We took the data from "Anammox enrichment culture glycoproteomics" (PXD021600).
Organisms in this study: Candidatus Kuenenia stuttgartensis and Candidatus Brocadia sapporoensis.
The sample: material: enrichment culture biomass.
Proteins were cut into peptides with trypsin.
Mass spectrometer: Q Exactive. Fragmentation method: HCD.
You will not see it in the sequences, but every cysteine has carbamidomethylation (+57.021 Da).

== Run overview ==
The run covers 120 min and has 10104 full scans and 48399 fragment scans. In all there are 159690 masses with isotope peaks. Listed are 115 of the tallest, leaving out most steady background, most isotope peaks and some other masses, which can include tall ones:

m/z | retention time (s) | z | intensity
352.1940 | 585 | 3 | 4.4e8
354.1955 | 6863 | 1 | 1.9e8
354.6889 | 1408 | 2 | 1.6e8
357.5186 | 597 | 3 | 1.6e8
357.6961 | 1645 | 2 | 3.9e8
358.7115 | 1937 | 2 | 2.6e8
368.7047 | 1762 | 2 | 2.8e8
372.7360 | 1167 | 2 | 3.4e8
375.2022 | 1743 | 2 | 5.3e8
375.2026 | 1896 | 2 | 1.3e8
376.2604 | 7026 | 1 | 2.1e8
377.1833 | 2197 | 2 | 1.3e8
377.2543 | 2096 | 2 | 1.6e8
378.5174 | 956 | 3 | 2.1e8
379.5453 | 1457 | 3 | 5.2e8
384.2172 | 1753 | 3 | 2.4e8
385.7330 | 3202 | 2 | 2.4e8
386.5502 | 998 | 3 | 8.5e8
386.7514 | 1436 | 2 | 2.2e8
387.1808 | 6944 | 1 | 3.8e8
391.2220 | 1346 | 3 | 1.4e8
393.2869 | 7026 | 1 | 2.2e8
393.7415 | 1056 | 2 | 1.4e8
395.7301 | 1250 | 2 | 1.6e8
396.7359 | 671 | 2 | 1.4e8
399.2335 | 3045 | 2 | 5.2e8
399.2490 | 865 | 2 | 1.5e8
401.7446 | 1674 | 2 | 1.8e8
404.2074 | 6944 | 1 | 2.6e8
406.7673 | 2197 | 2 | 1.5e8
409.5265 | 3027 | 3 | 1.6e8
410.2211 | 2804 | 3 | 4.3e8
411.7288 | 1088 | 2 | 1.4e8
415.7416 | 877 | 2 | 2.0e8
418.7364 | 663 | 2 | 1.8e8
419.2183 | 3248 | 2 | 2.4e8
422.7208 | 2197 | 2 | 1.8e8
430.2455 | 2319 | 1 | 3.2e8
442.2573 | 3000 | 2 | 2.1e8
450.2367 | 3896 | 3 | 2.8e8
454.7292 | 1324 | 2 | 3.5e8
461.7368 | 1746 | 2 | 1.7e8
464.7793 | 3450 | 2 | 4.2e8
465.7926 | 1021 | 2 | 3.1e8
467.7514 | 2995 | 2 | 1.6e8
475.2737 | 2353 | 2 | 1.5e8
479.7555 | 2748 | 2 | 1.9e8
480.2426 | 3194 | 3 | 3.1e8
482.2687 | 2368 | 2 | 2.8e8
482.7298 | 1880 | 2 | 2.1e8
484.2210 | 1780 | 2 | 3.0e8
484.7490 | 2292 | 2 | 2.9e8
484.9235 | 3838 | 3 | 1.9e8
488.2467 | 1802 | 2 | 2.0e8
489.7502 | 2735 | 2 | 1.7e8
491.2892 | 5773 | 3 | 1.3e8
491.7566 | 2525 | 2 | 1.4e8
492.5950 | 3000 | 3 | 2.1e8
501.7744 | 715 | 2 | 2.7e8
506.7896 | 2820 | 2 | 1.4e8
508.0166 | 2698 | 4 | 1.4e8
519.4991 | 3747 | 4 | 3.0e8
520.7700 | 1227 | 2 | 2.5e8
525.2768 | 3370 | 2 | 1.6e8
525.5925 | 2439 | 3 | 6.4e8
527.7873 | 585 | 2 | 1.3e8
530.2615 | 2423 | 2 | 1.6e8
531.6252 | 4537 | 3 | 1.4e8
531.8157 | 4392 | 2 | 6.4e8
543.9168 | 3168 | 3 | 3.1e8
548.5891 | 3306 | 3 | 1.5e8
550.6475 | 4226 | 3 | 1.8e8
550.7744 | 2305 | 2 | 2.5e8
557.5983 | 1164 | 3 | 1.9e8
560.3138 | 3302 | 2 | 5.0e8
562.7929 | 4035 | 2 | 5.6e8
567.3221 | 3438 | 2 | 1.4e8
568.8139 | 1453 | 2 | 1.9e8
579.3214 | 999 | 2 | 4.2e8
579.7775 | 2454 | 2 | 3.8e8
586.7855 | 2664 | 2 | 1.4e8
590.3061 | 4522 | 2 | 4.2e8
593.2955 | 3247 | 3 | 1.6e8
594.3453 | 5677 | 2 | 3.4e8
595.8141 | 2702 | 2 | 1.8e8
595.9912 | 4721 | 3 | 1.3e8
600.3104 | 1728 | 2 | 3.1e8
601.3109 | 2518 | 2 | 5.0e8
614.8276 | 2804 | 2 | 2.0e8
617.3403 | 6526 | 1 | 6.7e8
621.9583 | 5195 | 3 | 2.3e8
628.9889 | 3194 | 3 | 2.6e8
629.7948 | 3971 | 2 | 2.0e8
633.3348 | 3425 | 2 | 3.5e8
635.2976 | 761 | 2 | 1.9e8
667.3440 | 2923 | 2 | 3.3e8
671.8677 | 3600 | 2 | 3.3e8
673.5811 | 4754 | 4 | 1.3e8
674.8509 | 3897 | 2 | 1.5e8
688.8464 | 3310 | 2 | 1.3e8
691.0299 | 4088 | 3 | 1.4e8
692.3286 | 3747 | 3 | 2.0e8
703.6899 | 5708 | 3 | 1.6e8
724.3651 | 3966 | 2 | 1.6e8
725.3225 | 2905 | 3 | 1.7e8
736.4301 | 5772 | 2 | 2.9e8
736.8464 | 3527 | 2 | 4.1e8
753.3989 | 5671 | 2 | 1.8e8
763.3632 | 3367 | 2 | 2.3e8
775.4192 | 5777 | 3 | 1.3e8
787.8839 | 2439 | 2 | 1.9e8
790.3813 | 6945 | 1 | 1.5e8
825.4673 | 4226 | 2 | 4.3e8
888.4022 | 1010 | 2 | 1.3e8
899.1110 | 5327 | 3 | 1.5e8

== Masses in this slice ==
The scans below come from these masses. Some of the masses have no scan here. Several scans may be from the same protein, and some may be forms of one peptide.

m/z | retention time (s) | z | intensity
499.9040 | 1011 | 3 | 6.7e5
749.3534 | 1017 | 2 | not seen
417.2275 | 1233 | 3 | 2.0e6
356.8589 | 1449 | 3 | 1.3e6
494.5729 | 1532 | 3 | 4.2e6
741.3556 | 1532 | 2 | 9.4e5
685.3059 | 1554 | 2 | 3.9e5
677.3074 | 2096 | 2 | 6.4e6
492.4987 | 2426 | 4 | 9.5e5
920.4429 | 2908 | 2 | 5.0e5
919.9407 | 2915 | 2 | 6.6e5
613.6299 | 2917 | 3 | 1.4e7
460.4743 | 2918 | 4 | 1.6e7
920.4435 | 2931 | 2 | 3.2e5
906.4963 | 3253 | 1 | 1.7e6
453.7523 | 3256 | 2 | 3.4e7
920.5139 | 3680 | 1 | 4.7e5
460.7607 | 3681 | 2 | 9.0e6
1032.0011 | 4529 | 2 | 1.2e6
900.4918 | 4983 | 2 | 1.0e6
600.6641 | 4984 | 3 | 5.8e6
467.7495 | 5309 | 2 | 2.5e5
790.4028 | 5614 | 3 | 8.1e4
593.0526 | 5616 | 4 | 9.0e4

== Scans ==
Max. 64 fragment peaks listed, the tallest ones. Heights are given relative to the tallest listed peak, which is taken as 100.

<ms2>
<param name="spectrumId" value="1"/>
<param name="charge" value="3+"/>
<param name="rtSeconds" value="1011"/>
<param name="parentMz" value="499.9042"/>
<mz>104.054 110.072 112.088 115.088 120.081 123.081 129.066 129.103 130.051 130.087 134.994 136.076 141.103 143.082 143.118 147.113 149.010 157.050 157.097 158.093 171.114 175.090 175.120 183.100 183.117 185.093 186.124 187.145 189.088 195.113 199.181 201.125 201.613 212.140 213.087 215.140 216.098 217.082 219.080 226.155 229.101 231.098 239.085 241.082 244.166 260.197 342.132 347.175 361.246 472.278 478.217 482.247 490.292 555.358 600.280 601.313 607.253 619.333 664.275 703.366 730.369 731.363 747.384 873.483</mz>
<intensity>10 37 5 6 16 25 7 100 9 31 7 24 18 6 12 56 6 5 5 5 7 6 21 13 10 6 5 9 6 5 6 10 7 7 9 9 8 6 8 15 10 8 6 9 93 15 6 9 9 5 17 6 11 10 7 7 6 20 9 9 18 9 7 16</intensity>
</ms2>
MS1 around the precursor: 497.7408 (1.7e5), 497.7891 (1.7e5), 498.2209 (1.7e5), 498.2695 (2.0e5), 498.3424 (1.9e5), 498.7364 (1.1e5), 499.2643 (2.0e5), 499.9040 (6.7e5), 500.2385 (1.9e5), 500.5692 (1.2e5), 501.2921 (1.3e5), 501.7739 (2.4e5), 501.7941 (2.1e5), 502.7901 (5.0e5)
Assignment: KM(ox)AMEGSQEETLK
Certainty: 0.80
Alternative assignments: KMAM(ox)EGSQEETLK (confidence 0.20)
The doubt is over which residue is modified.
From: Conserved hypothetical (Monoheme) protein (c556, Q1PZD3, Kuenenia stuttgartiensis)
Fragment ions for the first candidate: 129.10 -> y1-H2O | 147.11 -> y1 | 130.09 -> y1-NH3 | 619.33 -> y5 | 730.37 -> y6-NH3 | 478.22 -> b4 | 260.20 -> y2 | 490.29 -> y4 | 104.05 -> imm M | 664.28 -> b6 | 347.18 -> b3 | 361.25 -> y3 | 231.10 -> b4-NH3^2+ | 747.38 -> y6 | 600.28 -> b6-CH4SO | 601.31 -> y5-H2O | 212.14 -> b2-CH4SO | 607.25 -> b5 | 472.28 -> y4-H2O

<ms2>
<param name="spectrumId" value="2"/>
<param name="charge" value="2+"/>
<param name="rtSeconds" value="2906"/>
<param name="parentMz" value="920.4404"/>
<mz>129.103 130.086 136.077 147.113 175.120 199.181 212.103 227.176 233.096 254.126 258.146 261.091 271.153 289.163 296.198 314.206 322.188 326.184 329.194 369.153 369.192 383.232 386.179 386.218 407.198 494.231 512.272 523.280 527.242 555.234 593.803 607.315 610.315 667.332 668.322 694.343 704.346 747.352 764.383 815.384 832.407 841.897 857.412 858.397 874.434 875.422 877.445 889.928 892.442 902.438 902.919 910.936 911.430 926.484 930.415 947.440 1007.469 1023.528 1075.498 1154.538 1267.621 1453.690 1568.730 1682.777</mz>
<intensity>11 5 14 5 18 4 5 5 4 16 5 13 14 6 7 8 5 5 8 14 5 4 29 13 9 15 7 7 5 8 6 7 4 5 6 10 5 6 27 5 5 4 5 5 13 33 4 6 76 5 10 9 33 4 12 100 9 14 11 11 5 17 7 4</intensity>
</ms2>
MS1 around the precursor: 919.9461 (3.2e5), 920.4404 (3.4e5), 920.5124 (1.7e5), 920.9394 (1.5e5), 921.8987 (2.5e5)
Assignment: NRDWLFDQPGSHGPGR picked at isotope +1
Certainty: 0.99
Alternative assignments: n/a
From: Conserved hypothetical (Monoheme) protein (c556, Q1PZD3, Kuenenia stuttgartiensis)
Fragment ions: 947.44 -> b7 | 892.44 -> y9 | 875.42 -> y9-NH3 | 911.43 -> p-NH3^2+ | 386.18 -> b3 | 764.38 -> y8 | 175.12 -> y1 | 1453.69 -> y13 | 254.13 -> b2-NH3 | 369.15 -> b3-NH3 | 271.15 -> b2 | 874.43 -> y9-H2O | 386.22 -> y4 | 930.42 -> b7-NH3 | 1154.54 -> y11 | 1075.50 -> b8 | 1007.47 -> y10 | 910.94 -> p-H2O^2+ | 555.23 -> b4-NH3 | 329.19 -> y3 | 523.28 -> y5 | 1568.73 -> y14 | 668.32 -> b5-NH3 | 747.35 -> y8-NH3 | 832.41 -> b6 | 369.19 -> y4-NH3 | 815.38 -> b6-NH3 | 1267.62 -> y12 | 212.10 -> int GPG | 667.33 -> y7

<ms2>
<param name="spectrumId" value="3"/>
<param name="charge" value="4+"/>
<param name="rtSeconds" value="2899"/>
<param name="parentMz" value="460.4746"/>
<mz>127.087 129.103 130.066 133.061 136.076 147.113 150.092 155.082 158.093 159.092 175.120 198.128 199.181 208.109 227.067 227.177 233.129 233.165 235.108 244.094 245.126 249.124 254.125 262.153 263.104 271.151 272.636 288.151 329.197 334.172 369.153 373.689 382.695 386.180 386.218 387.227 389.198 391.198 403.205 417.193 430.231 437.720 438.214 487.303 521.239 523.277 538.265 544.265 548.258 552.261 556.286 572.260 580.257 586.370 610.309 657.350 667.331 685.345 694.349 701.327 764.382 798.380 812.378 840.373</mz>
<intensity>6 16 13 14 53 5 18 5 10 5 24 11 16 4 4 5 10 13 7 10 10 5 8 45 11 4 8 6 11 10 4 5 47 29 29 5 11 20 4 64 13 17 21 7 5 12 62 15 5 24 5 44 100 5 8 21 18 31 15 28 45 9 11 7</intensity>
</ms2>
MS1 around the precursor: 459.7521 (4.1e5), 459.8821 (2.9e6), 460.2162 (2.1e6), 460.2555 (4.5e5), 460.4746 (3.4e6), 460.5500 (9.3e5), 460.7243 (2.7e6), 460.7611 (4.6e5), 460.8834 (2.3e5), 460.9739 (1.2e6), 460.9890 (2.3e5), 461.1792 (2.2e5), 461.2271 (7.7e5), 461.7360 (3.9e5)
Assignment: NRDWLFDQPGSHGPGR
Certainty: 0.99
Alternative assignments: n/a
From: Conserved hypothetical (Monoheme) protein (c556, Q1PZD3, Kuenenia stuttgartiensis)
Fragment ions: 382.70 -> y8^2+ | 764.38 -> y8 | 572.26 -> b4 | 685.35 -> b5 | 386.22 -> y4 | 386.18 -> b3 | 175.12 -> y1 | 438.21 -> y9-NH3^2+ | 657.35 -> a5 | 667.33 -> y7 | 437.72 -> y9-H2O^2+ | 544.27 -> a4 | 523.28 -> y5 | 329.20 -> y3 | 334.17 -> y7^2+ | 158.09 -> y1-NH3 | 254.13 -> b2-NH3 | 610.31 -> y6 | 159.09 -> imm W | 373.69 -> y8-H2O^2+ | 271.15 -> b2 | 369.15 -> b3-NH3

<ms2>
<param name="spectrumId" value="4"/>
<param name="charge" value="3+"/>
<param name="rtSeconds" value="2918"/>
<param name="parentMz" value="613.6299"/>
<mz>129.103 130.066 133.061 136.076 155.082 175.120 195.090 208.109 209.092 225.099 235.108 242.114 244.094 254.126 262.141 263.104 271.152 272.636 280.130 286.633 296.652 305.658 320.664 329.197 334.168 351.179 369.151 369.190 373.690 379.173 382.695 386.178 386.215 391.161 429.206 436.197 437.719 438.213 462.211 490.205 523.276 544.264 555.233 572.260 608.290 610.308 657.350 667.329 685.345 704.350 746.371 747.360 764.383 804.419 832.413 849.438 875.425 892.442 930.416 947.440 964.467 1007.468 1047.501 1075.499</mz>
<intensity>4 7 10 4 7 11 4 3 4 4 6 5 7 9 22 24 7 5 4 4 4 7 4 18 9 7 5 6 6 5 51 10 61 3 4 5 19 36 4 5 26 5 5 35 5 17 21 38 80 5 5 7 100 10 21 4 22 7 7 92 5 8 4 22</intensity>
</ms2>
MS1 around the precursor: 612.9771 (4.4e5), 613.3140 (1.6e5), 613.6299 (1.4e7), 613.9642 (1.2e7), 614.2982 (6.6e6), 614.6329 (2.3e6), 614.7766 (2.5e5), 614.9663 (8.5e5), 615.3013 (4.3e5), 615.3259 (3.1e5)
The same neutral mass as scan 3, in a different charge state and at about the same time. The peaks in common include that scan's y3, y4, y5, y6, y7, y7^2+, y8 and y8^2+.
Assignment: NRDWLFDQPGSHGPGR
Certainty: 0.99
Alternative assignments: n/a
From: Conserved hypothetical (Monoheme) protein (c556, Q1PZD3, Kuenenia stuttgartiensis)
Fragment ions: 764.38 -> y8 | 947.44 -> b7 | 685.35 -> b5 | 386.22 -> y4 | 382.70 -> y8^2+ | 667.33 -> y7 | 438.21 -> y9-NH3^2+ | 572.26 -> b4 | 523.28 -> y5 | 263.10 -> int FD | 1075.50 -> b8 | 262.14 -> y5^2+ | 657.35 -> a5 | 832.41 -> b6 | 437.72 -> y9-H2O^2+ | 329.20 -> y3 | 610.31 -> y6 | 175.12 -> y1 | 386.18 -> b3 | 804.42 -> a6 | 334.17 -> y7^2+ | 254.13 -> b2-NH3 | 1007.47 -> y10 | 271.15 -> b2 | 155.08 -> int PG | 305.66 -> y6^2+ | 747.36 -> y8-NH3 | 244.09 -> int DQ | 892.44 -> y9 | 930.42 -> b7-NH3 | 373.69 -> y8-H2O^2+ | 369.19 -> y4-NH3 | 235.11 -> int FD-CO | 544.26 -> a4 | 369.15 -> b3-NH3 | 242.11 -> int PGS | 746.37 -> y8-H2O | 436.20 -> int PGSHG | 379.17 -> int PGSH | 555.23 -> b4-NH3 | 195.09 -> int HG | 225.10 -> int SH | 1047.50 -> a8 | 296.65 -> y6-H2O^2+ | 286.63 -> b4^2+ | 391.16 -> int FDQ

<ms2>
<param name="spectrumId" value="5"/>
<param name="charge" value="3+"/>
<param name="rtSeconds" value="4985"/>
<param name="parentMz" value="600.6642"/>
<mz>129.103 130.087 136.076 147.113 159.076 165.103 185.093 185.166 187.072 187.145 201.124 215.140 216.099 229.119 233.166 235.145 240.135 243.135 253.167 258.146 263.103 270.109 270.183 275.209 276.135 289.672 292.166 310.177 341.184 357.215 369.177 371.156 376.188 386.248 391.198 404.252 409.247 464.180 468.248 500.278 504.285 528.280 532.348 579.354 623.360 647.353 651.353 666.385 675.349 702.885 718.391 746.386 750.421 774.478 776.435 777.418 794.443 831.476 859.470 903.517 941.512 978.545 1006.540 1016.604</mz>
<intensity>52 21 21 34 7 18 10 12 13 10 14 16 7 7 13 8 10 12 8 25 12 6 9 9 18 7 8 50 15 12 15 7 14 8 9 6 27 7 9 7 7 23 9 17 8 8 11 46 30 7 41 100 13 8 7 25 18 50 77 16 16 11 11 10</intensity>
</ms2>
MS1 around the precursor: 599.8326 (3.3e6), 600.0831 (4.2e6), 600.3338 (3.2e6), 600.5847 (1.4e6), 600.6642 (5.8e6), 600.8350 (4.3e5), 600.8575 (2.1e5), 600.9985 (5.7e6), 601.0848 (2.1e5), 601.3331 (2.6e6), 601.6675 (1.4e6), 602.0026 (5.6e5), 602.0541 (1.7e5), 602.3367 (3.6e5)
Assignment: LREEFALFQSGIVYK
Certainty: 0.99
Alternative assignments: n/a
From: Conserved hypothetical (Monoheme) protein (c556, Q1PZD3, Kuenenia stuttgartiensis)
Fragment ions: 746.39 -> b6 | 859.47 -> b7 | 129.10 -> y1-H2O | 831.48 -> a7 | 310.18 -> y2 | 666.39 -> y6 | 718.39 -> a6 | 147.11 -> y1 | 675.35 -> b5 | 409.25 -> y3 | 777.42 -> y7-NH3 | 258.15 -> int SGI | 528.28 -> b4 | 136.08 -> imm Y | 130.09 -> y1-NH3 | 794.44 -> y7 | 276.14 -> int FQ | 579.35 -> y5 | 941.51 -> y8 | 357.22 -> int SGIV | 1006.54 -> b8 | 978.55 -> a8 | 240.14 -> int SGI-H2O | 270.18 -> int GIV | 292.17 -> y2-H2O | 253.17 -> b2-NH3 | 647.35 -> a5 | 216.10 -> int QS | 776.44 -> y7-H2O

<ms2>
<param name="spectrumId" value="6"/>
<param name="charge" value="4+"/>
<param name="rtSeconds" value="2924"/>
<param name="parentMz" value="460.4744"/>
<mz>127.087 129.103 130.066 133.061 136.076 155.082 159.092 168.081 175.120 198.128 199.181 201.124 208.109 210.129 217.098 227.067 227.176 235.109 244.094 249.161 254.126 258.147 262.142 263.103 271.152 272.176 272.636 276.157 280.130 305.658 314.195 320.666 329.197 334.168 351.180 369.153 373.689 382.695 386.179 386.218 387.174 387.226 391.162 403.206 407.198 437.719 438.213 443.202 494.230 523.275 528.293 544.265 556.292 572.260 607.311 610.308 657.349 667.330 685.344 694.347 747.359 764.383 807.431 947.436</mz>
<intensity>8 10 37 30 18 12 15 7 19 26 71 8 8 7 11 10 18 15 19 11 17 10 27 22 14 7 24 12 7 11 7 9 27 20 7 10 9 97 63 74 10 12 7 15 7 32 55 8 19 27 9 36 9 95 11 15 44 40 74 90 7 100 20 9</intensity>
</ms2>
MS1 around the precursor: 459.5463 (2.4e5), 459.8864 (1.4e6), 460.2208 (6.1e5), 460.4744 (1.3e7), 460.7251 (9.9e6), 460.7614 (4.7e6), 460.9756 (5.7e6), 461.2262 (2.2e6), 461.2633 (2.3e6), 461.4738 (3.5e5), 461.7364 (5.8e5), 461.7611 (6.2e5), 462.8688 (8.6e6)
The same neutral mass as scan 4, at another charge and at about the same time. The peaks in common include that scan's y5, y5^2+, y6, y6^2+, y7, y7^2+, y8 and y8^2+.
Assignment: NRDWLFDQPGSHGPGR
Certainty: 0.99
Alternative assignments: n/a
From: Conserved hypothetical (Monoheme) protein (c556, Q1PZD3, Kuenenia stuttgartiensis)
Fragment ions: 764.38 -> y8 | 382.70 -> y8^2+ | 572.26 -> b4 | 386.22 -> y4 | 685.34 -> b5 | 386.18 -> b3 | 438.21 -> y9-NH3^2+ | 657.35 -> a5 | 667.33 -> y7 | 544.27 -> a4 | 437.72 -> y9-H2O^2+ | 329.20 -> y3 | 523.28 -> y5 | 262.14 -> y5^2+ | 263.10 -> int FD | 334.17 -> y7^2+ | 244.09 -> int DQ | 175.12 -> y1 | 254.13 -> b2-NH3 | 235.11 -> int FD-CO | 610.31 -> y6 | 159.09 -> imm W | 271.15 -> b2 | 155.08 -> int PG | 305.66 -> y6^2+ | 369.15 -> b3-NH3 | 373.69 -> y8-H2O^2+ | 947.44 -> b7 | 127.09 -> int PG-CO | 747.36 -> y8-NH3 | 391.16 -> int FDQ

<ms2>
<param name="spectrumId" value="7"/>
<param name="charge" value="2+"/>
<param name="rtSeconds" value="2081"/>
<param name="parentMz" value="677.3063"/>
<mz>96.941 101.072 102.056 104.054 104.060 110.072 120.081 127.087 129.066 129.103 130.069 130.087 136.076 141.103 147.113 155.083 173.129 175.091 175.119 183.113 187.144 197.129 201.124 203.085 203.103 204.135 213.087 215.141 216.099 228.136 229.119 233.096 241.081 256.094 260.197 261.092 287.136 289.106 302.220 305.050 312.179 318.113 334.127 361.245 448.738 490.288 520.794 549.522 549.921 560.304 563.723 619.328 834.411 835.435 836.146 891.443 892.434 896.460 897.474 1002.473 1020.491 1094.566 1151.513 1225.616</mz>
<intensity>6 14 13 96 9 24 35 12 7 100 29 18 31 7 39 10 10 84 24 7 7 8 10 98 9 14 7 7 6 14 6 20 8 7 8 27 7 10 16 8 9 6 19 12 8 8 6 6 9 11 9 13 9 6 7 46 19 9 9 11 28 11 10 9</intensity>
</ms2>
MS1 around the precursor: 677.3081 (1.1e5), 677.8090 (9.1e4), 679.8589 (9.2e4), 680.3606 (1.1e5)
Assignment: MAMEGSQEETLK
Certainty: 0.99
Alternative assignments: n/a
From: Conserved hypothetical (Monoheme) protein (c556, Q1PZD3, Kuenenia stuttgartiensis)
Fragment ions: 129.10 -> y1-H2O | 203.09 -> b2 | 104.05 -> imm M | 175.09 -> a2 | 891.44 -> y8 | 147.11 -> y1 | 1020.49 -> y9 | 261.09 -> int ME | 233.10 -> int ME-CO | 334.13 -> b3 | 130.09 -> y1-NH3 | 101.07 -> imm Q | 619.33 -> y5 | 102.06 -> imm E | 361.25 -> y3 | 1002.47 -> y9-H2O | 1151.51 -> y10 | 834.41 -> y7 | 260.20 -> y2 | 490.29 -> y4 | 197.13 -> int TL-H2O | 187.14 -> int TL-CO | 215.14 -> int TL | 318.11 -> int MEG | 216.10 -> int SQ

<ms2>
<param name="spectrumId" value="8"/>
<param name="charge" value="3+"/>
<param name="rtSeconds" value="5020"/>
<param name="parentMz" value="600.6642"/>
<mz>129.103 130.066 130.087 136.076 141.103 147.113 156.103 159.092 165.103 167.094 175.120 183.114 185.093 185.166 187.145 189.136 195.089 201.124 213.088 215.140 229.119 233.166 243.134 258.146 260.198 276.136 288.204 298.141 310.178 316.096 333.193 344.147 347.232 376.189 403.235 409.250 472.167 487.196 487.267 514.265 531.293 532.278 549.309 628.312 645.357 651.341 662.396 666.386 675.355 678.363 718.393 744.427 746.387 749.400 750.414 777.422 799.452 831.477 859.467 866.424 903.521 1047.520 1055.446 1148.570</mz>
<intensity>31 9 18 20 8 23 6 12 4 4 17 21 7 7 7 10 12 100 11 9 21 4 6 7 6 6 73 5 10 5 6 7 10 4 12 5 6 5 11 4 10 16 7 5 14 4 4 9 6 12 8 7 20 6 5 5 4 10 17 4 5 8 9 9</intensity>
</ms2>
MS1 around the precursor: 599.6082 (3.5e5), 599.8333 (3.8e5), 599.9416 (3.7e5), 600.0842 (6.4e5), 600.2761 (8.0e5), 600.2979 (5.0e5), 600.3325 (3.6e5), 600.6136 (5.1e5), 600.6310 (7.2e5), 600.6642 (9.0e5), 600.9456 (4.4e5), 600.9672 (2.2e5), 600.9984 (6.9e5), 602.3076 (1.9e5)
The same precursor as scan 5. The peaks in common include that scan's b5, b6, b7, y1, y2, y3 and y6.
Assignment: LREEFALFQSGIVYK
Certainty: 0.99
Alternative assignments: n/a
From: Conserved hypothetical (Monoheme) protein (c556, Q1PZD3, Kuenenia stuttgartiensis)
Fragment ions: 129.10 -> y1-H2O | 147.11 -> y1 | 136.08 -> imm Y | 746.39 -> b6 | 130.09 -> y1-NH3 | 859.47 -> b7 | 310.18 -> y2 | 831.48 -> a7 | 666.39 -> y6 | 718.39 -> a6 | 675.36 -> b5 | 777.42 -> y7-NH3 | 409.25 -> y3
Apparently also in the isolation window: LDDIGHTGMDVIEDIR, charge 3, m/z 600.30; its peaks: 175.12 -> y1 | 229.12 -> b2 | 288.20 -> y2 | 344.15 -> b3 | 403.24 -> y3 | 532.28 -> y4 | 645.36 -> y5 | 744.43 -> y6 | 1047.52 -> y9 | 1055.45 -> b10 | 1148.57 -> y10

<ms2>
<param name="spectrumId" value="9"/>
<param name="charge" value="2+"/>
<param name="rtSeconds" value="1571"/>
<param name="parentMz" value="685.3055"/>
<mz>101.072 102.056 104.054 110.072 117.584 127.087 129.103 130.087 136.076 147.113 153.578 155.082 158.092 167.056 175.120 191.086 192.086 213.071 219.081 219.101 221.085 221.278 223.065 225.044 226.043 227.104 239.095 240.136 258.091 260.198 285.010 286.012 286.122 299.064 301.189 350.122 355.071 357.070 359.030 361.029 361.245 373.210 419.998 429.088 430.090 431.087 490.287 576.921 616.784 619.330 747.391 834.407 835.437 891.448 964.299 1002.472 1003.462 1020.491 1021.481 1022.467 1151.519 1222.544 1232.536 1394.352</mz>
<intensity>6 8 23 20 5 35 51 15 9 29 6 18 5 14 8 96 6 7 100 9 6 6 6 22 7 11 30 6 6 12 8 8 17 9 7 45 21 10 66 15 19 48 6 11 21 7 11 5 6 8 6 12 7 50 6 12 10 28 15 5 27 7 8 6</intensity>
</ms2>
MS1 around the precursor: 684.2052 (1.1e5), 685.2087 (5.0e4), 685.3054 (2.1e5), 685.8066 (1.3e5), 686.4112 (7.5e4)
Against scan 7, this peptide measures about 16.00 Da heavier. The peaks in common include scan 7's y1, y2, y3, y4, y5, y8, y9 and y10. Moved by the same mass: scan 7's b2 to 219.08, b3 to 350.12.
Assignment: M(ox)AMEGSQEETLK
Certainty: 0.99
Alternative assignments: n/a
From: Conserved hypothetical (Monoheme) protein (c556, Q1PZD3, Kuenenia stuttgartiensis)
Fragment ions: 219.08 -> b2 | 191.09 -> a2 | 129.10 -> y1-H2O | 891.45 -> y8 | 350.12 -> b3 | 147.11 -> y1 | 1020.49 -> y9 | 1151.52 -> y10 | 104.05 -> imm M | 361.25 -> y3 | 155.08 -> b2-CH4SO | 286.12 -> b3-CH4SO | 130.09 -> y1-NH3 | 260.20 -> y2 | 1002.47 -> y9-H2O | 490.29 -> y4 | 1003.46 -> y9-NH3 | 619.33 -> y5 | 102.06 -> imm E | 101.07 -> imm Q | 747.39 -> y6

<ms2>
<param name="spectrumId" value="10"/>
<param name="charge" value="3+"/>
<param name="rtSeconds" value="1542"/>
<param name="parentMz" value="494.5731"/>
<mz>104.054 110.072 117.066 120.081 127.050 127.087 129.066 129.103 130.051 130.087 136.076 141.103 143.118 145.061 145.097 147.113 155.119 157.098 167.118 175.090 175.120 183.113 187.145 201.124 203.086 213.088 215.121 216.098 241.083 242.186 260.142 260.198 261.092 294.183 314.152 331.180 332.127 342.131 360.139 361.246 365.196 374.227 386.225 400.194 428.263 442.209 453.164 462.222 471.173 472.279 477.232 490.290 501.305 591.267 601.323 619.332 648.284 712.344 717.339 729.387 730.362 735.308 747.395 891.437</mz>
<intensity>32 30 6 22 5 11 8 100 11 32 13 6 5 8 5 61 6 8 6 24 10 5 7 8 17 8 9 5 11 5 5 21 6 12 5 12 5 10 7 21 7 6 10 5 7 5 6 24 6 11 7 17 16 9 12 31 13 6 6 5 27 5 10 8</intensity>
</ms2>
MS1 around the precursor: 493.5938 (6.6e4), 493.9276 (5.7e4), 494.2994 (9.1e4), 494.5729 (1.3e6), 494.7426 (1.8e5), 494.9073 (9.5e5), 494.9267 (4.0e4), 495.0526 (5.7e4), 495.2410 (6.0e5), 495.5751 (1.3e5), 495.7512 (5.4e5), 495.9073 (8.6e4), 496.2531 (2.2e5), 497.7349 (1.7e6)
Compared with scan 7, this peptide measures about 128.10 Da heavier. Shared peaks include scan 7's y1, y2, y3, y4, y5 and y8. Moved by the same mass: scan 7's b2 to 331.18 (b3 here), b3 to 462.22 (b4 here).
Assignment: KMAMEGSQEETLK
Certainty: 0.99
Alternative assignments: n/a
From: Conserved hypothetical (Monoheme) protein (c556, Q1PZD3, Kuenenia stuttgartiensis)
Fragment ions: 129.10 -> y1-H2O | 147.11 -> y1 | 130.09 -> y1-NH3 | 104.05 -> imm M | 619.33 -> y5 | 730.36 -> y6-NH3 | 175.09 -> int MA-CO | 462.22 -> b4 | 361.25 -> y3 | 260.20 -> y2 | 203.09 -> int MA | 490.29 -> y4 | 648.28 -> b6 | 331.18 -> b3 | 601.32 -> y5-H2O | 472.28 -> y4-H2O | 342.13 -> int EET-H2O | 747.40 -> y6 | 591.27 -> b5 | 891.44 -> y8 | 145.06 -> int GS | 365.20 -> y6-H2O^2+ | 360.14 -> int EET | 261.09 -> int ME | 117.07 -> int GS-CO | 127.05 -> int GS-H2O | 314.15 -> b3-NH3 | 735.31 -> b7 | 729.39 -> y6-H2O | 242.19 -> y2-H2O | 216.10 -> int SQ | 260.14 -> b2 | 332.13 -> int AME

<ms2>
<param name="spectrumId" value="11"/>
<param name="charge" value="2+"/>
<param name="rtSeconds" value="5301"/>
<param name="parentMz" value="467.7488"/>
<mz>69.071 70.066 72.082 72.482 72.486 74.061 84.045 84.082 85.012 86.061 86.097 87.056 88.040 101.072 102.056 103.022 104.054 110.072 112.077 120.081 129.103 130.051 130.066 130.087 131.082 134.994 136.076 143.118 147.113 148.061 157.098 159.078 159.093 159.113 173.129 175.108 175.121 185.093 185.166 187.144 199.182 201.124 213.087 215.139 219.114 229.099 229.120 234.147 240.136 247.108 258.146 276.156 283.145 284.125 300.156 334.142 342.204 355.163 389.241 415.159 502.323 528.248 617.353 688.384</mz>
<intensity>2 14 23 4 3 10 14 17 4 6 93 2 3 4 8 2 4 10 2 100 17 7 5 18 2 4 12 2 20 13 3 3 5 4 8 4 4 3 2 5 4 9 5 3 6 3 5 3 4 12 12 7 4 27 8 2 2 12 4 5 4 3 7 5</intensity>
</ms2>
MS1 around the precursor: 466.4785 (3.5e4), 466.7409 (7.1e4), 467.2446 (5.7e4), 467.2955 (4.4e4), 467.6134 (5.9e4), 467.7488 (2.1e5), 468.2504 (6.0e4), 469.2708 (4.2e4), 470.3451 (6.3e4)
Assignment: (fo)-AFADLIEK
Certainty: 0.80
Alternative assignments: n/a
From: Conserved hypothetical (Monoheme) protein (c556, Q1PZD3, Kuenenia stuttgartiensis), if the peptide is right
Fragment ions: 120.08 -> imm F | 86.10 -> imm L/I | 147.11 -> y1 | 130.09 -> y1-NH3 | 84.08 -> imm K-NH3 | 129.10 -> y1-H2O | 84.05 -> imm E-H2O | 247.11 -> b2 | 258.15 -> y2-H2O | 201.12 -> int DL-CO | 102.06 -> imm E | 300.16 -> int ADL | 276.16 -> y2 | 617.35 -> y5 | 219.11 -> a2 | 688.38 -> y6 | 229.12 -> int DL | 415.16 -> b4-H2O | 389.24 -> y3 | 502.32 -> y4 | 88.04 -> imm D | 528.25 -> b5-H2O | 229.10 -> b2-H2O | 342.20 -> int DLI | 334.14 -> int FAD

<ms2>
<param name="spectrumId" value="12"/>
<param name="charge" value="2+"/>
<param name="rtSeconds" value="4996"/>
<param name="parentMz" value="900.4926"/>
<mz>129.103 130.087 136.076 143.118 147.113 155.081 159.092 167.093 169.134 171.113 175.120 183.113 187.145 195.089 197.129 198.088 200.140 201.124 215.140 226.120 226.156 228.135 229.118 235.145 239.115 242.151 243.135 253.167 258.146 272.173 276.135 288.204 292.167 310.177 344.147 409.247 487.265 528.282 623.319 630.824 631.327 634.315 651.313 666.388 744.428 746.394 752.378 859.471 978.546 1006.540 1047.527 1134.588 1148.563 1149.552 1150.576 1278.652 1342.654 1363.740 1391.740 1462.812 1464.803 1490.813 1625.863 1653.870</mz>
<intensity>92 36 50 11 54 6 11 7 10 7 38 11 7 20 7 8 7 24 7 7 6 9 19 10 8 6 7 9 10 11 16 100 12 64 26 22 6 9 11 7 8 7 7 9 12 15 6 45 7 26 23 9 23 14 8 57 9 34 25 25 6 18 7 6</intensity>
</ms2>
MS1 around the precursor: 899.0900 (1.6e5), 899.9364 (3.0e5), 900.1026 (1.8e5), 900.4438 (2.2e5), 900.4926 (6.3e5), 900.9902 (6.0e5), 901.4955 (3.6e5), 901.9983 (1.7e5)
Same neutral mass as scan 5, in a different charge state and at about the same time. The peaks in common include scan 5's b4, b6, b7, b8, y1, y2, y3 and y6.
Assignment: LREEFALFQSGIVYK
Certainty: 0.99
Alternative assignments: n/a
From: Conserved hypothetical (Monoheme) protein (c556, Q1PZD3, Kuenenia stuttgartiensis)
Fragment ions: 129.10 -> y1-H2O | 310.18 -> y2 | 1278.65 -> b11 | 147.11 -> y1 | 136.08 -> imm Y | 859.47 -> b7 | 130.09 -> y1-NH3 | 1363.74 -> a12 | 1006.54 -> b8 | 1391.74 -> b12 | 1462.81 -> a13 | 409.25 -> y3 | 1490.81 -> b13 | 746.39 -> b6 | 292.17 -> y2-H2O | 258.15 -> int SGI | 528.28 -> b4 | 253.17 -> b2-NH3 | 666.39 -> y6 | 631.33 -> b11-H2O^2+ 13C | 978.55 -> a8 | 630.82 -> b11-H2O^2+ | 1653.87 -> b14

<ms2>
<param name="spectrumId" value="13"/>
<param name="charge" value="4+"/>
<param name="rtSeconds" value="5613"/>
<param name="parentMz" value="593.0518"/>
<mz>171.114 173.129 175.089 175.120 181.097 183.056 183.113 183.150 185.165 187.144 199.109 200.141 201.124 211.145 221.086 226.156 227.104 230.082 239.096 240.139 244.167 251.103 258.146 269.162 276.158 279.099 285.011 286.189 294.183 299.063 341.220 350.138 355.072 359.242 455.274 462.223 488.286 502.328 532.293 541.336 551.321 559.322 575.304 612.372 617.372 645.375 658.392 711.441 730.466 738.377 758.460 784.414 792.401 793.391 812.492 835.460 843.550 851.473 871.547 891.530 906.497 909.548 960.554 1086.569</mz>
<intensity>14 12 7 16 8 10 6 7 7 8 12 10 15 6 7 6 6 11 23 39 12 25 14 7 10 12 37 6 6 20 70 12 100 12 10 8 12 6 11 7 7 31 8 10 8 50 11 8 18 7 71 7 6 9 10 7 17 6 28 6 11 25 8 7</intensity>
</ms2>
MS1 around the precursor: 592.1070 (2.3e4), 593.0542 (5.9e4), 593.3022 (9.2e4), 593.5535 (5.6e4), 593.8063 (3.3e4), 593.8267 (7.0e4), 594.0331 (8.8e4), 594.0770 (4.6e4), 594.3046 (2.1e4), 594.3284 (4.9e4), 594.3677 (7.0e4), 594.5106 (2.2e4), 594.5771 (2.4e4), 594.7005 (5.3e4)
Assignment: KMAMEGSQEETLKAFADLIEK
Certainty: 0.90
Alternative assignments: n/a
From: Conserved hypothetical (Monoheme) protein (c556, Q1PZD3, Kuenenia stuttgartiensis)
Fragment ions: 258.15 -> y2-H2O | 906.50 -> y8 | 276.16 -> y2 | 462.22 -> b4 | 835.46 -> y7 | 502.33 -> y4
Apparently also in the isolation window: RVEFLILPTVASLPPK, charge 3, m/z 594.03; its peaks: 244.17 -> y2 | 341.22 -> y3 | 532.29 -> b4 | 541.34 -> y5 | 612.37 -> y6 | 645.38 -> b5 | 711.44 -> y7 | 758.46 -> b6 | 812.49 -> y8 | 871.55 -> b7 | 909.55 -> y9

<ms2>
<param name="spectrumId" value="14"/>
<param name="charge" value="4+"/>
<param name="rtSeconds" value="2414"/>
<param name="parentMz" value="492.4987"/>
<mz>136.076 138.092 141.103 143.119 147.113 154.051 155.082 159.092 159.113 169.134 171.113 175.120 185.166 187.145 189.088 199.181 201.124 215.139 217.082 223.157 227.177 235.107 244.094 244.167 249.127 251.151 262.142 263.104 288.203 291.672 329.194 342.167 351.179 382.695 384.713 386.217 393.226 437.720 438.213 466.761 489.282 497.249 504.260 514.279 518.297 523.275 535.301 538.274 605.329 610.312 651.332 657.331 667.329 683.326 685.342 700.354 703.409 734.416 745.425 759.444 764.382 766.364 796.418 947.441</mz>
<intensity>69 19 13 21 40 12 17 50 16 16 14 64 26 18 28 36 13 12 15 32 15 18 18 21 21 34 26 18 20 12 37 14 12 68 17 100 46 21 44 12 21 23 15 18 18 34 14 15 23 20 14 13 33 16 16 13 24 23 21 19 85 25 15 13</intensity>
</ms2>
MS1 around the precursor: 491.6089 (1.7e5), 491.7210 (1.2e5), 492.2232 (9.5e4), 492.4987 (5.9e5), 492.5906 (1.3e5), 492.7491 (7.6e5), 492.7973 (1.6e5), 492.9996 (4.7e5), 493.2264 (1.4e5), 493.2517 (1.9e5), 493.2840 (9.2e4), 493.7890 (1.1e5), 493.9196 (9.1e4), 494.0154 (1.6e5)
Compared with scan 3, the neutral mass is about 128.10 Da heavier. Recurring here: that scan's y1, y3, y4, y5, y6, y7, y8 and y8^2+. Shifted by that mass: scan 3's b3 to 514.28 (b4 here), b4 to 700.35 (b5 here).
Assignment: KNRDWLFDQPGSHGPGR
Certainty: 0.99
Alternative assignments: n/a
From: Conserved hypothetical (Monoheme) protein (c556, Q1PZD3, Kuenenia stuttgartiensis)
Fragment ions: 386.22 -> y4 | 764.38 -> y8 | 382.70 -> y8^2+ | 175.12 -> y1 | 159.09 -> imm W | 438.21 -> y9-NH3^2+ | 329.19 -> y3 | 523.28 -> y5 | 667.33 -> y7 | 262.14 -> y5^2+ | 497.25 -> b4-NH3 | 249.13 -> b4-NH3^2+ | 437.72 -> y9-H2O^2+ | 610.31 -> y6 | 235.11 -> int FD-CO | 263.10 -> int FD | 244.09 -> int DQ | 514.28 -> b4 | 155.08 -> int PG | 683.33 -> b5-NH3 | 796.42 -> b6-NH3 | 538.27 -> b8^2+ | 342.17 -> b5-NH3^2+ | 700.35 -> b5

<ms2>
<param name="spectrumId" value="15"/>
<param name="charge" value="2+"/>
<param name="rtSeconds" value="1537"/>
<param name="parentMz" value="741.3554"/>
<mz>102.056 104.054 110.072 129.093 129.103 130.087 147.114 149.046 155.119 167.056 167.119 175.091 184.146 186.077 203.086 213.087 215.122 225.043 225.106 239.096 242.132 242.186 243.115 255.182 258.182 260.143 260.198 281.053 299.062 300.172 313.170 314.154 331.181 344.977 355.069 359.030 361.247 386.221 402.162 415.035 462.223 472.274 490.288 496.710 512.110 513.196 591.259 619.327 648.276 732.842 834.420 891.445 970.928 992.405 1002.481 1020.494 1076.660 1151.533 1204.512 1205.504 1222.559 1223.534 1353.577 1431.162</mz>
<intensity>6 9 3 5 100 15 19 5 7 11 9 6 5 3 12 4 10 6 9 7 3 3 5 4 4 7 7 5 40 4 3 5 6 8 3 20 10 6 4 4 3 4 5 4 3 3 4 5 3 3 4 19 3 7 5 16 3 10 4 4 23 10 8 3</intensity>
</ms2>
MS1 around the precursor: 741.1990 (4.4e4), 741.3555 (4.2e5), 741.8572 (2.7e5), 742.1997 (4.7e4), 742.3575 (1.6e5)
Same neutral mass as scan 10, at another charge and at about the same time. Recurring here: scan 10's b5, b6, y1, y2, y3, y4, y5 and y8.
Assignment: KMAMEGSQEETLK
Certainty: 0.99
Alternative assignments: n/a
From: Conserved hypothetical (Monoheme) protein (c556, Q1PZD3, Kuenenia stuttgartiensis)
Fragment ions: 129.10 -> y1-H2O | 1222.56 -> y11 | 147.11 -> y1 | 891.45 -> y8 | 1020.49 -> y9 | 130.09 -> y1-NH3 | 1151.53 -> y10 | 361.25 -> y3 | 104.05 -> imm M | 1353.58 -> y12 | 260.14 -> b2 | 260.20 -> y2 | 992.41 -> b9 | 331.18 -> b3 | 102.06 -> imm E | 490.29 -> y4 | 1002.48 -> y9-H2O | 243.12 -> b2-NH3 | 619.33 -> y5 | 314.15 -> b3-NH3 | 1205.50 -> b11-NH3 | 472.27 -> y4-H2O | 591.26 -> b5 | 1204.51 -> b11-H2O | 834.42 -> y7 | 402.16 -> int EGSQ | 496.71 -> b9^2+ | 242.19 -> y2-H2O | 462.22 -> b4 | 242.13 -> b2-H2O | 648.28 -> b6 | 732.84 -> p-NH3^2+ | 313.17 -> b3-H2O

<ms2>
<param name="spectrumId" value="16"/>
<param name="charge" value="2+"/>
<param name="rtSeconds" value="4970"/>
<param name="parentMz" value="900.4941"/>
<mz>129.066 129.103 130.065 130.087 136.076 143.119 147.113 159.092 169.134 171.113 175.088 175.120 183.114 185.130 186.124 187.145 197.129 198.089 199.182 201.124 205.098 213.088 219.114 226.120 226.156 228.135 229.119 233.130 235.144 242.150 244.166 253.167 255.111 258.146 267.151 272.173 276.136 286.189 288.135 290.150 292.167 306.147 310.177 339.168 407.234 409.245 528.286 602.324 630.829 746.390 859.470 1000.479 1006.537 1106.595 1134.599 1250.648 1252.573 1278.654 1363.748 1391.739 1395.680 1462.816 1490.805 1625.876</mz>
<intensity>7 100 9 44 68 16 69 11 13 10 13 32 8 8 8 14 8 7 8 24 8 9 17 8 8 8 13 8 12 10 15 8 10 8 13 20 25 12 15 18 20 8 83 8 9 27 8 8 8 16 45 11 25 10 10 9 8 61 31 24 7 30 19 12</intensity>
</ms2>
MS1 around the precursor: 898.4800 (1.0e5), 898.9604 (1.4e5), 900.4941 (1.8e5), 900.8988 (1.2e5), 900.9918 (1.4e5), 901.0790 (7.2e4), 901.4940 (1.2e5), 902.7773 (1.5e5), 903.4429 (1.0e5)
Same neutral mass as scan 5, in a different charge state and at about the same time. Shared peaks include scan 5's b6, b7, b8, y1, y2 and y3.
Assignment: LREEFALFQSGIVYK
Certainty: 0.99
Alternative assignments: n/a
From: Conserved hypothetical (Monoheme) protein (c556, Q1PZD3, Kuenenia stuttgartiensis)
Fragment ions: 129.10 -> y1-H2O | 310.18 -> y2 | 147.11 -> y1 | 136.08 -> imm Y | 1278.65 -> b11 | 859.47 -> b7 | 130.09 -> y1-NH3 | 1363.75 -> a12 | 1462.82 -> a13 | 409.25 -> y3 | 1006.54 -> b8 | 276.14 -> int FQ | 1391.74 -> b12 | 292.17 -> y2-H2O | 1490.81 -> b13 | 219.11 -> int FA | 143.12 -> int GI-CO | 746.39 -> b6 | 171.11 -> int GI | 1134.60 -> b9 | 258.15 -> int SGI | 630.83 -> b11-H2O^2+ | 185.13 -> int AL | 253.17 -> b2-NH3

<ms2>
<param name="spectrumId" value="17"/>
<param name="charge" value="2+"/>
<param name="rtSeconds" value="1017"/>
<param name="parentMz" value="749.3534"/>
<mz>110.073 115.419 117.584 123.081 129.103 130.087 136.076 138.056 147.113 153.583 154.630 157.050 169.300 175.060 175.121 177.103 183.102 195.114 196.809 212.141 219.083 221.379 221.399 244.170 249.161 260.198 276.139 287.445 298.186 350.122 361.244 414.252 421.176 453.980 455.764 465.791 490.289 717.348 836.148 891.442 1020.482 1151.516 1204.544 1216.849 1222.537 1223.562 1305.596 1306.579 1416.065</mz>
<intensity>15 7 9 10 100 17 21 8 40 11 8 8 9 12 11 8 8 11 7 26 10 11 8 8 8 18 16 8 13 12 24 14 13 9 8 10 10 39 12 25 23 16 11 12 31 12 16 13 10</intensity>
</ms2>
Relative to scan 10, this peptide measures about 15.99 Da heavier. The peaks in common include that scan's y1, y2, y3, y4 and y8. Moved by the same mass: scan 10's b2 to 276.14.
Assignment: KM(ox)AMEGSQEETLK
Certainty: 0.95
Alternative assignments: n/a
From: Conserved hypothetical (Monoheme) protein (c556, Q1PZD3, Kuenenia stuttgartiensis)
Fragment ions: 129.10 -> y1-H2O | 147.11 -> y1 | 717.35 -> p-CH4SO^2+ | 212.14 -> b2-CH4SO | 891.44 -> y8 | 361.24 -> y3 | 1020.48 -> y9 | 260.20 -> y2 | 130.09 -> y1-NH3 | 1305.60 -> y12-CH4SO | 1151.52 -> y10 | 276.14 -> b2 | 350.12 -> int M(ox)AM | 1204.54 -> y11-H2O | 490.29 -> y4

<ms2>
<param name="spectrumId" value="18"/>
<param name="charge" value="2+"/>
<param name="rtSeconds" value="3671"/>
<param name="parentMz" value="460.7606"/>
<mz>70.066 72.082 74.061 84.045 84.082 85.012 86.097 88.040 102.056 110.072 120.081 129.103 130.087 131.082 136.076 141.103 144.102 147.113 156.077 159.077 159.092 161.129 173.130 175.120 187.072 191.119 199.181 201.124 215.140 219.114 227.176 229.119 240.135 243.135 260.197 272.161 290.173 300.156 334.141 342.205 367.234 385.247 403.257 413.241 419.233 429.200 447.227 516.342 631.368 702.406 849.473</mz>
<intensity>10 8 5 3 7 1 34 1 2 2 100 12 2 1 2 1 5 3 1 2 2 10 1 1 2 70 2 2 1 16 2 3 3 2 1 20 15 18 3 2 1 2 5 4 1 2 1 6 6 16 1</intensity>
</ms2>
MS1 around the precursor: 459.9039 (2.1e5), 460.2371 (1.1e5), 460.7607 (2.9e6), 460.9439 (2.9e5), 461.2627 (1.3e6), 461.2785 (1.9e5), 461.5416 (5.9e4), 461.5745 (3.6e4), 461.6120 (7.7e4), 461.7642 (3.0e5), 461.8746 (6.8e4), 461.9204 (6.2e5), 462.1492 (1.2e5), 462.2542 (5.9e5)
Assignment: AFADLIE(me)K
Certainty: 0.90
Alternative assignments: n/a
From: Conserved hypothetical (Monoheme) protein (c556, Q1PZD3, Kuenenia stuttgartiensis)
Fragment ions: 120.08 -> imm F | 191.12 -> a2 | 86.10 -> imm L/I | 272.16 -> y2-H2O | 300.16 -> int ADL | 219.11 -> b2 | 702.41 -> y6 | 290.17 -> y2 | 129.10 -> y1-H2O | 84.08 -> imm K-NH3 | 516.34 -> y4 | 631.37 -> y5 | 403.26 -> y3 | 413.24 -> int ADLI | 229.12 -> int DL | 147.11 -> y1 | 334.14 -> int FAD | 385.25 -> y3-H2O | 227.18 -> int LI | 199.18 -> int LI-CO | 201.12 -> int DL-CO | 130.09 -> y1-NH3 | 342.21 -> int DLI | 159.08 -> int AD-CO | 187.07 -> int AD | 88.04 -> imm D | 447.23 -> int FADL | 849.47 -> y7

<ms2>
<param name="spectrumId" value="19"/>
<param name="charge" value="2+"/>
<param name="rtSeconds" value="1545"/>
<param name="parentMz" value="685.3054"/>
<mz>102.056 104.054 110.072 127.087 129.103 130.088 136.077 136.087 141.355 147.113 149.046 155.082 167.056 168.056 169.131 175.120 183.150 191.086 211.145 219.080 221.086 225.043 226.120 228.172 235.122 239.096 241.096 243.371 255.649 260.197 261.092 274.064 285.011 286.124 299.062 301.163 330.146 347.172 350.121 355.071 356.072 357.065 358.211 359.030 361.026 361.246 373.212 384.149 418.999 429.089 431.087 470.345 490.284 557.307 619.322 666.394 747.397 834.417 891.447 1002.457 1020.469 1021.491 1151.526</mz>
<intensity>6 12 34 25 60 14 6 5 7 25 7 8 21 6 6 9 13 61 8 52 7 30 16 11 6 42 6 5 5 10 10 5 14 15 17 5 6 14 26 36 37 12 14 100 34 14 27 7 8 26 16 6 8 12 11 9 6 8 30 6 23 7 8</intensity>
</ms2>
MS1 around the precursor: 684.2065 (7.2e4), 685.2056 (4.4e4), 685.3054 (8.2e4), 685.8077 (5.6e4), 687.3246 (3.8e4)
Same precursor as scan 9 and at about the same time. Shared peaks include that scan's y2, y3, y4, y5, y6, y8, y9 and y10.
Assignment: M(ox)AMEGSQEETLK
Certainty: 0.99
Alternative assignments: n/a
From: Conserved hypothetical (Monoheme) protein (c556, Q1PZD3, Kuenenia stuttgartiensis)
Fragment ions: 191.09 -> a2 | 129.10 -> y1-H2O | 219.08 -> b2 | 891.45 -> y8 | 350.12 -> b3 | 147.11 -> y1 | 1020.47 -> y9 | 286.12 -> b3-CH4SO | 361.25 -> y3 | 130.09 -> y1-NH3 | 104.05 -> imm M | 619.32 -> y5 | 260.20 -> y2 | 1151.53 -> y10 | 155.08 -> b2-CH4SO | 834.42 -> y7 | 490.28 -> y4 | 747.40 -> y6 | 1002.46 -> y9-H2O | 102.06 -> imm E

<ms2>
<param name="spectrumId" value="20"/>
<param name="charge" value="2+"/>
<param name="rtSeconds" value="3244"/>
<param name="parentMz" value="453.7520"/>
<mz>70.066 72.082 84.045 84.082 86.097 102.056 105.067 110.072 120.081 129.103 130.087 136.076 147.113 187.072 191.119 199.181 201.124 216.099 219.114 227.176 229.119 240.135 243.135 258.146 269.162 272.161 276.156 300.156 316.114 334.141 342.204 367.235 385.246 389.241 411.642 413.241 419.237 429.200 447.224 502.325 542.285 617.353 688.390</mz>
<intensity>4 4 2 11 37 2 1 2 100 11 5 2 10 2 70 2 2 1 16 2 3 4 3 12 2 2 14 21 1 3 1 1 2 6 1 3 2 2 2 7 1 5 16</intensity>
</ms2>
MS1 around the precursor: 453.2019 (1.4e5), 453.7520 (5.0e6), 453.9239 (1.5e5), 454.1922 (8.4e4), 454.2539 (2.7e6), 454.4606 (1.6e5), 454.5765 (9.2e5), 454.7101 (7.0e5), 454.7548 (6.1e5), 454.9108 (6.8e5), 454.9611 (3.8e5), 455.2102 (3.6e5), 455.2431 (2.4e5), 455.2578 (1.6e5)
Relative to scan 18, the neutral mass is about 14.02 Da lighter. The peaks in common include that scan's b2 and y1. Moved by the same mass: scan 18's y2 to 276.16, y3 to 389.24, y4 to 502.33, y5 to 617.35, y6 to 688.39.
Assignment: AFADLIEK
Certainty: 0.99
Alternative assignments: n/a
From: Conserved hypothetical (Monoheme) protein (c556, Q1PZD3, Kuenenia stuttgartiensis)
Fragment ions: 120.08 -> imm F | 191.12 -> a2 | 86.10 -> imm L/I | 300.16 -> int ADL | 688.39 -> y6 | 219.11 -> b2 | 276.16 -> y2 | 258.15 -> y2-H2O | 129.10 -> y1-H2O | 84.08 -> imm K-NH3 | 147.11 -> y1 | 502.33 -> y4 | 389.24 -> y3 | 130.09 -> y1-NH3 | 617.35 -> y5 | 413.24 -> int ADLI | 334.14 -> int FAD | 229.12 -> int DL | 243.14 -> int IE | 199.18 -> int LI-CO | 84.05 -> imm E-H2O | 227.18 -> int LI | 201.12 -> int DL-CO | 102.06 -> imm E | 447.22 -> int FADL | 187.07 -> int AD | 342.20 -> int DLI

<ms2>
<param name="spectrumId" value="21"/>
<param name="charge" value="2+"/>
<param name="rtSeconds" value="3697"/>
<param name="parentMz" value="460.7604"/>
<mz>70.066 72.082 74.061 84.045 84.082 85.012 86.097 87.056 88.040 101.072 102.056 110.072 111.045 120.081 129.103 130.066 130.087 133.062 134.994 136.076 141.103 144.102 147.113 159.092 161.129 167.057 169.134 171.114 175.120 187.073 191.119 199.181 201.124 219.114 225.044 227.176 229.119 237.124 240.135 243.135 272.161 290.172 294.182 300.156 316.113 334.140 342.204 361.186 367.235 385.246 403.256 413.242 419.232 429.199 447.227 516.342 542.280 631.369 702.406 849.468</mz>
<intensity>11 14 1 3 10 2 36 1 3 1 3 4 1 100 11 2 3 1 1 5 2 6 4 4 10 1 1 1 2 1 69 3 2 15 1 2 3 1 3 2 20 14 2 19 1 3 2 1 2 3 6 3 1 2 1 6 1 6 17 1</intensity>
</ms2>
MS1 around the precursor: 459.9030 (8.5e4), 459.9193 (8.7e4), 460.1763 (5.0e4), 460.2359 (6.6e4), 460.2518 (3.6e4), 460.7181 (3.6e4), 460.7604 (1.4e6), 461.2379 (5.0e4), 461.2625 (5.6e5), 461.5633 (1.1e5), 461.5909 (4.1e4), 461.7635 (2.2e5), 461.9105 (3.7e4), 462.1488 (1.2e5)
Same precursor as scan 18 and at about the same time. The peaks in common include scan 18's b2, y1, y2, y3, y4, y5, y6 and y7.
Assignment: AFADLIE(me)K
Certainty: 0.90
Alternative assignments: n/a
From: Conserved hypothetical (Monoheme) protein (c556, Q1PZD3, Kuenenia stuttgartiensis)
Fragment ions: 120.08 -> imm F | 191.12 -> a2 | 86.10 -> imm L/I | 272.16 -> y2-H2O | 300.16 -> int ADL | 702.41 -> y6 | 219.11 -> b2 | 290.17 -> y2 | 129.10 -> y1-H2O | 84.08 -> imm K-NH3 | 516.34 -> y4 | 403.26 -> y3 | 631.37 -> y5 | 147.11 -> y1 | 413.24 -> int ADLI | 229.12 -> int DL | 88.04 -> imm D | 385.25 -> y3-H2O | 199.18 -> int LI-CO | 130.09 -> y1-NH3 | 334.14 -> int FAD | 201.12 -> int DL-CO | 342.20 -> int DLI | 227.18 -> int LI | 849.47 -> y7 | 447.23 -> int FADL | 187.07 -> int AD

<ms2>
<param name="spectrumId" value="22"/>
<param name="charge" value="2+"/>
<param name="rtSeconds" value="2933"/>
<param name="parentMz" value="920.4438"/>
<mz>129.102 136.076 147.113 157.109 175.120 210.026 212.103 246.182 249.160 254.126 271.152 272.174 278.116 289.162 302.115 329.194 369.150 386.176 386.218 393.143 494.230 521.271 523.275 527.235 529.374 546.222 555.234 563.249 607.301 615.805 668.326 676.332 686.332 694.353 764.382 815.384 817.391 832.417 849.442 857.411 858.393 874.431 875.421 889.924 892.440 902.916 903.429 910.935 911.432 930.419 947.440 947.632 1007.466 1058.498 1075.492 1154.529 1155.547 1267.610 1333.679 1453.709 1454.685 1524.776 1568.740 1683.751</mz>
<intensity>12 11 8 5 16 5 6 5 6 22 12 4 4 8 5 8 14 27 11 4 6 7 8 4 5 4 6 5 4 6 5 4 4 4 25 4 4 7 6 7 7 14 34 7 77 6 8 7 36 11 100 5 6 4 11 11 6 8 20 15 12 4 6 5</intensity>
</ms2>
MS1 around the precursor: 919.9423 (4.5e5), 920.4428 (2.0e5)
Assignment: NRDWLFDQPGSHGPGR picked at isotope +1
Certainty: 0.99
Alternative assignments: n/a
From: Conserved hypothetical (Monoheme) protein (c556, Q1PZD3, Kuenenia stuttgartiensis)
Fragment ions: 947.44 -> b7 | 892.44 -> y9 | 911.43 -> p-NH3^2+ | 875.42 -> y9-NH3 | 386.18 -> b3 | 764.38 -> y8 | 254.13 -> b2-NH3 | 175.12 -> y1 | 1453.71 -> y13 | 874.43 -> y9-H2O | 369.15 -> b3-NH3 | 271.15 -> b2 | 1154.53 -> y11 | 386.22 -> y4 | 930.42 -> b7-NH3 | 1075.49 -> b8 | 329.19 -> y3 | 1267.61 -> y12 | 523.28 -> y5 | 832.42 -> b6 | 910.94 -> p-H2O^2+ | 1568.74 -> y14 | 555.23 -> b4-NH3 | 1007.47 -> y10 | 212.10 -> int GPG | 668.33 -> b5-NH3 | 302.12 -> int DW | 157.11 -> y1-H2O | 815.38 -> b6-NH3

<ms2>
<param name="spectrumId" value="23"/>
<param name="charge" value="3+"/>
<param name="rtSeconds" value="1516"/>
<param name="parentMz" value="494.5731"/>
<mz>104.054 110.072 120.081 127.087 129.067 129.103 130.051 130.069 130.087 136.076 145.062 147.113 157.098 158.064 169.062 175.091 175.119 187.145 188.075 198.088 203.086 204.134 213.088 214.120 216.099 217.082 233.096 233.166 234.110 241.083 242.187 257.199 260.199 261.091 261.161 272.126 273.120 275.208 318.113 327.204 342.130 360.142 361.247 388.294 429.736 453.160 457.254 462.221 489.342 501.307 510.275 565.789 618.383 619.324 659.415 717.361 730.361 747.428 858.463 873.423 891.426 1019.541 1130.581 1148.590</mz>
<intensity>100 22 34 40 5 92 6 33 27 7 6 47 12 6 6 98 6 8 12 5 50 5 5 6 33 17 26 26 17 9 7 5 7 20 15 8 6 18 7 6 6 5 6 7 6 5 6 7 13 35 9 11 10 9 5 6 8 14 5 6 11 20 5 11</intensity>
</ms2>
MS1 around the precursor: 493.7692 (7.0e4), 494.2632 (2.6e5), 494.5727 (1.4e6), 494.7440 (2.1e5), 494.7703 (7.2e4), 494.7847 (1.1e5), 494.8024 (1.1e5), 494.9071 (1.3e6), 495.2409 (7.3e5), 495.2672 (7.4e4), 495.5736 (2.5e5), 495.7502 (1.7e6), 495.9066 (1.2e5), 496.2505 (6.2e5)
Same neutral mass and time as scan 10, whose b4, y2, y3, y5 and y8 recur. So it is probably the same peptide, although on its own this scan gives no match.
Assignment: no peptide assigned

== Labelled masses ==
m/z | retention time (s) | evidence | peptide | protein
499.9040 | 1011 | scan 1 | KM(ox)AMEGSQEETLK (site uncertain) | c556
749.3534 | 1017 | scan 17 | KM(ox)AMEGSQEETLK | c556
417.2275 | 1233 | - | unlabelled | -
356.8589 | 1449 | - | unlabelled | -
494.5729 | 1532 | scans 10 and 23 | KMAMEGSQEETLK | c556
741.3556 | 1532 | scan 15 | KMAMEGSQEETLK | c556
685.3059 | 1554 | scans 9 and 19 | M(ox)AMEGSQEETLK | c556
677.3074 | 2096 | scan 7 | MAMEGSQEETLK | c556
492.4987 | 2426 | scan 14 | KNRDWLFDQPGSHGPGR | c556
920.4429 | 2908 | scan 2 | NRDWLFDQPGSHGPGR picked at isotope +1 | c556
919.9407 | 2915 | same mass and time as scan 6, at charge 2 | NRDWLFDQPGSHGPGR | c556
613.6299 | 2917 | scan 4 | NRDWLFDQPGSHGPGR | c556
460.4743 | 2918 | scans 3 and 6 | NRDWLFDQPGSHGPGR | c556
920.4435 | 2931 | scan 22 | NRDWLFDQPGSHGPGR picked at isotope +1 | c556
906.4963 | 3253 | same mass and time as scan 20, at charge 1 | AFADLIEK | c556
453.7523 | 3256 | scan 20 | AFADLIEK | c556
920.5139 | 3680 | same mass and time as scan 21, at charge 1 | AFADLIE(me)K | c556
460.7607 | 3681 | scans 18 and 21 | AFADLIE(me)K | c556
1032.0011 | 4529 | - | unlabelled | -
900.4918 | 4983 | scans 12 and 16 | LREEFALFQSGIVYK | c556
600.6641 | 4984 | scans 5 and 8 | LREEFALFQSGIVYK | c556
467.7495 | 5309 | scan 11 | (fo)-AFADLIEK (uncertain) | c556, if the peptide is right
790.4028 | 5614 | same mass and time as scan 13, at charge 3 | KMAMEGSQEETLKAFADLIEK | c556
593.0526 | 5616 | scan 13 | KMAMEGSQEETLKAFADLIEK | c556

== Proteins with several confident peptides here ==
- Scans 1, 2, 3, 4, 5, 6, 7, 8, 9, 10, 12, 13, 14, 15, 16, 17, 18, 19, 20, 21 and 22: 7 peptides of Conserved hypothetical (Monoheme) protein (c556, Q1PZD3, Kuenenia stuttgartiensis). These scans cover residues 118-132, 138-158 and 166-182 of its 182 residues. Scan 11 may belong here too.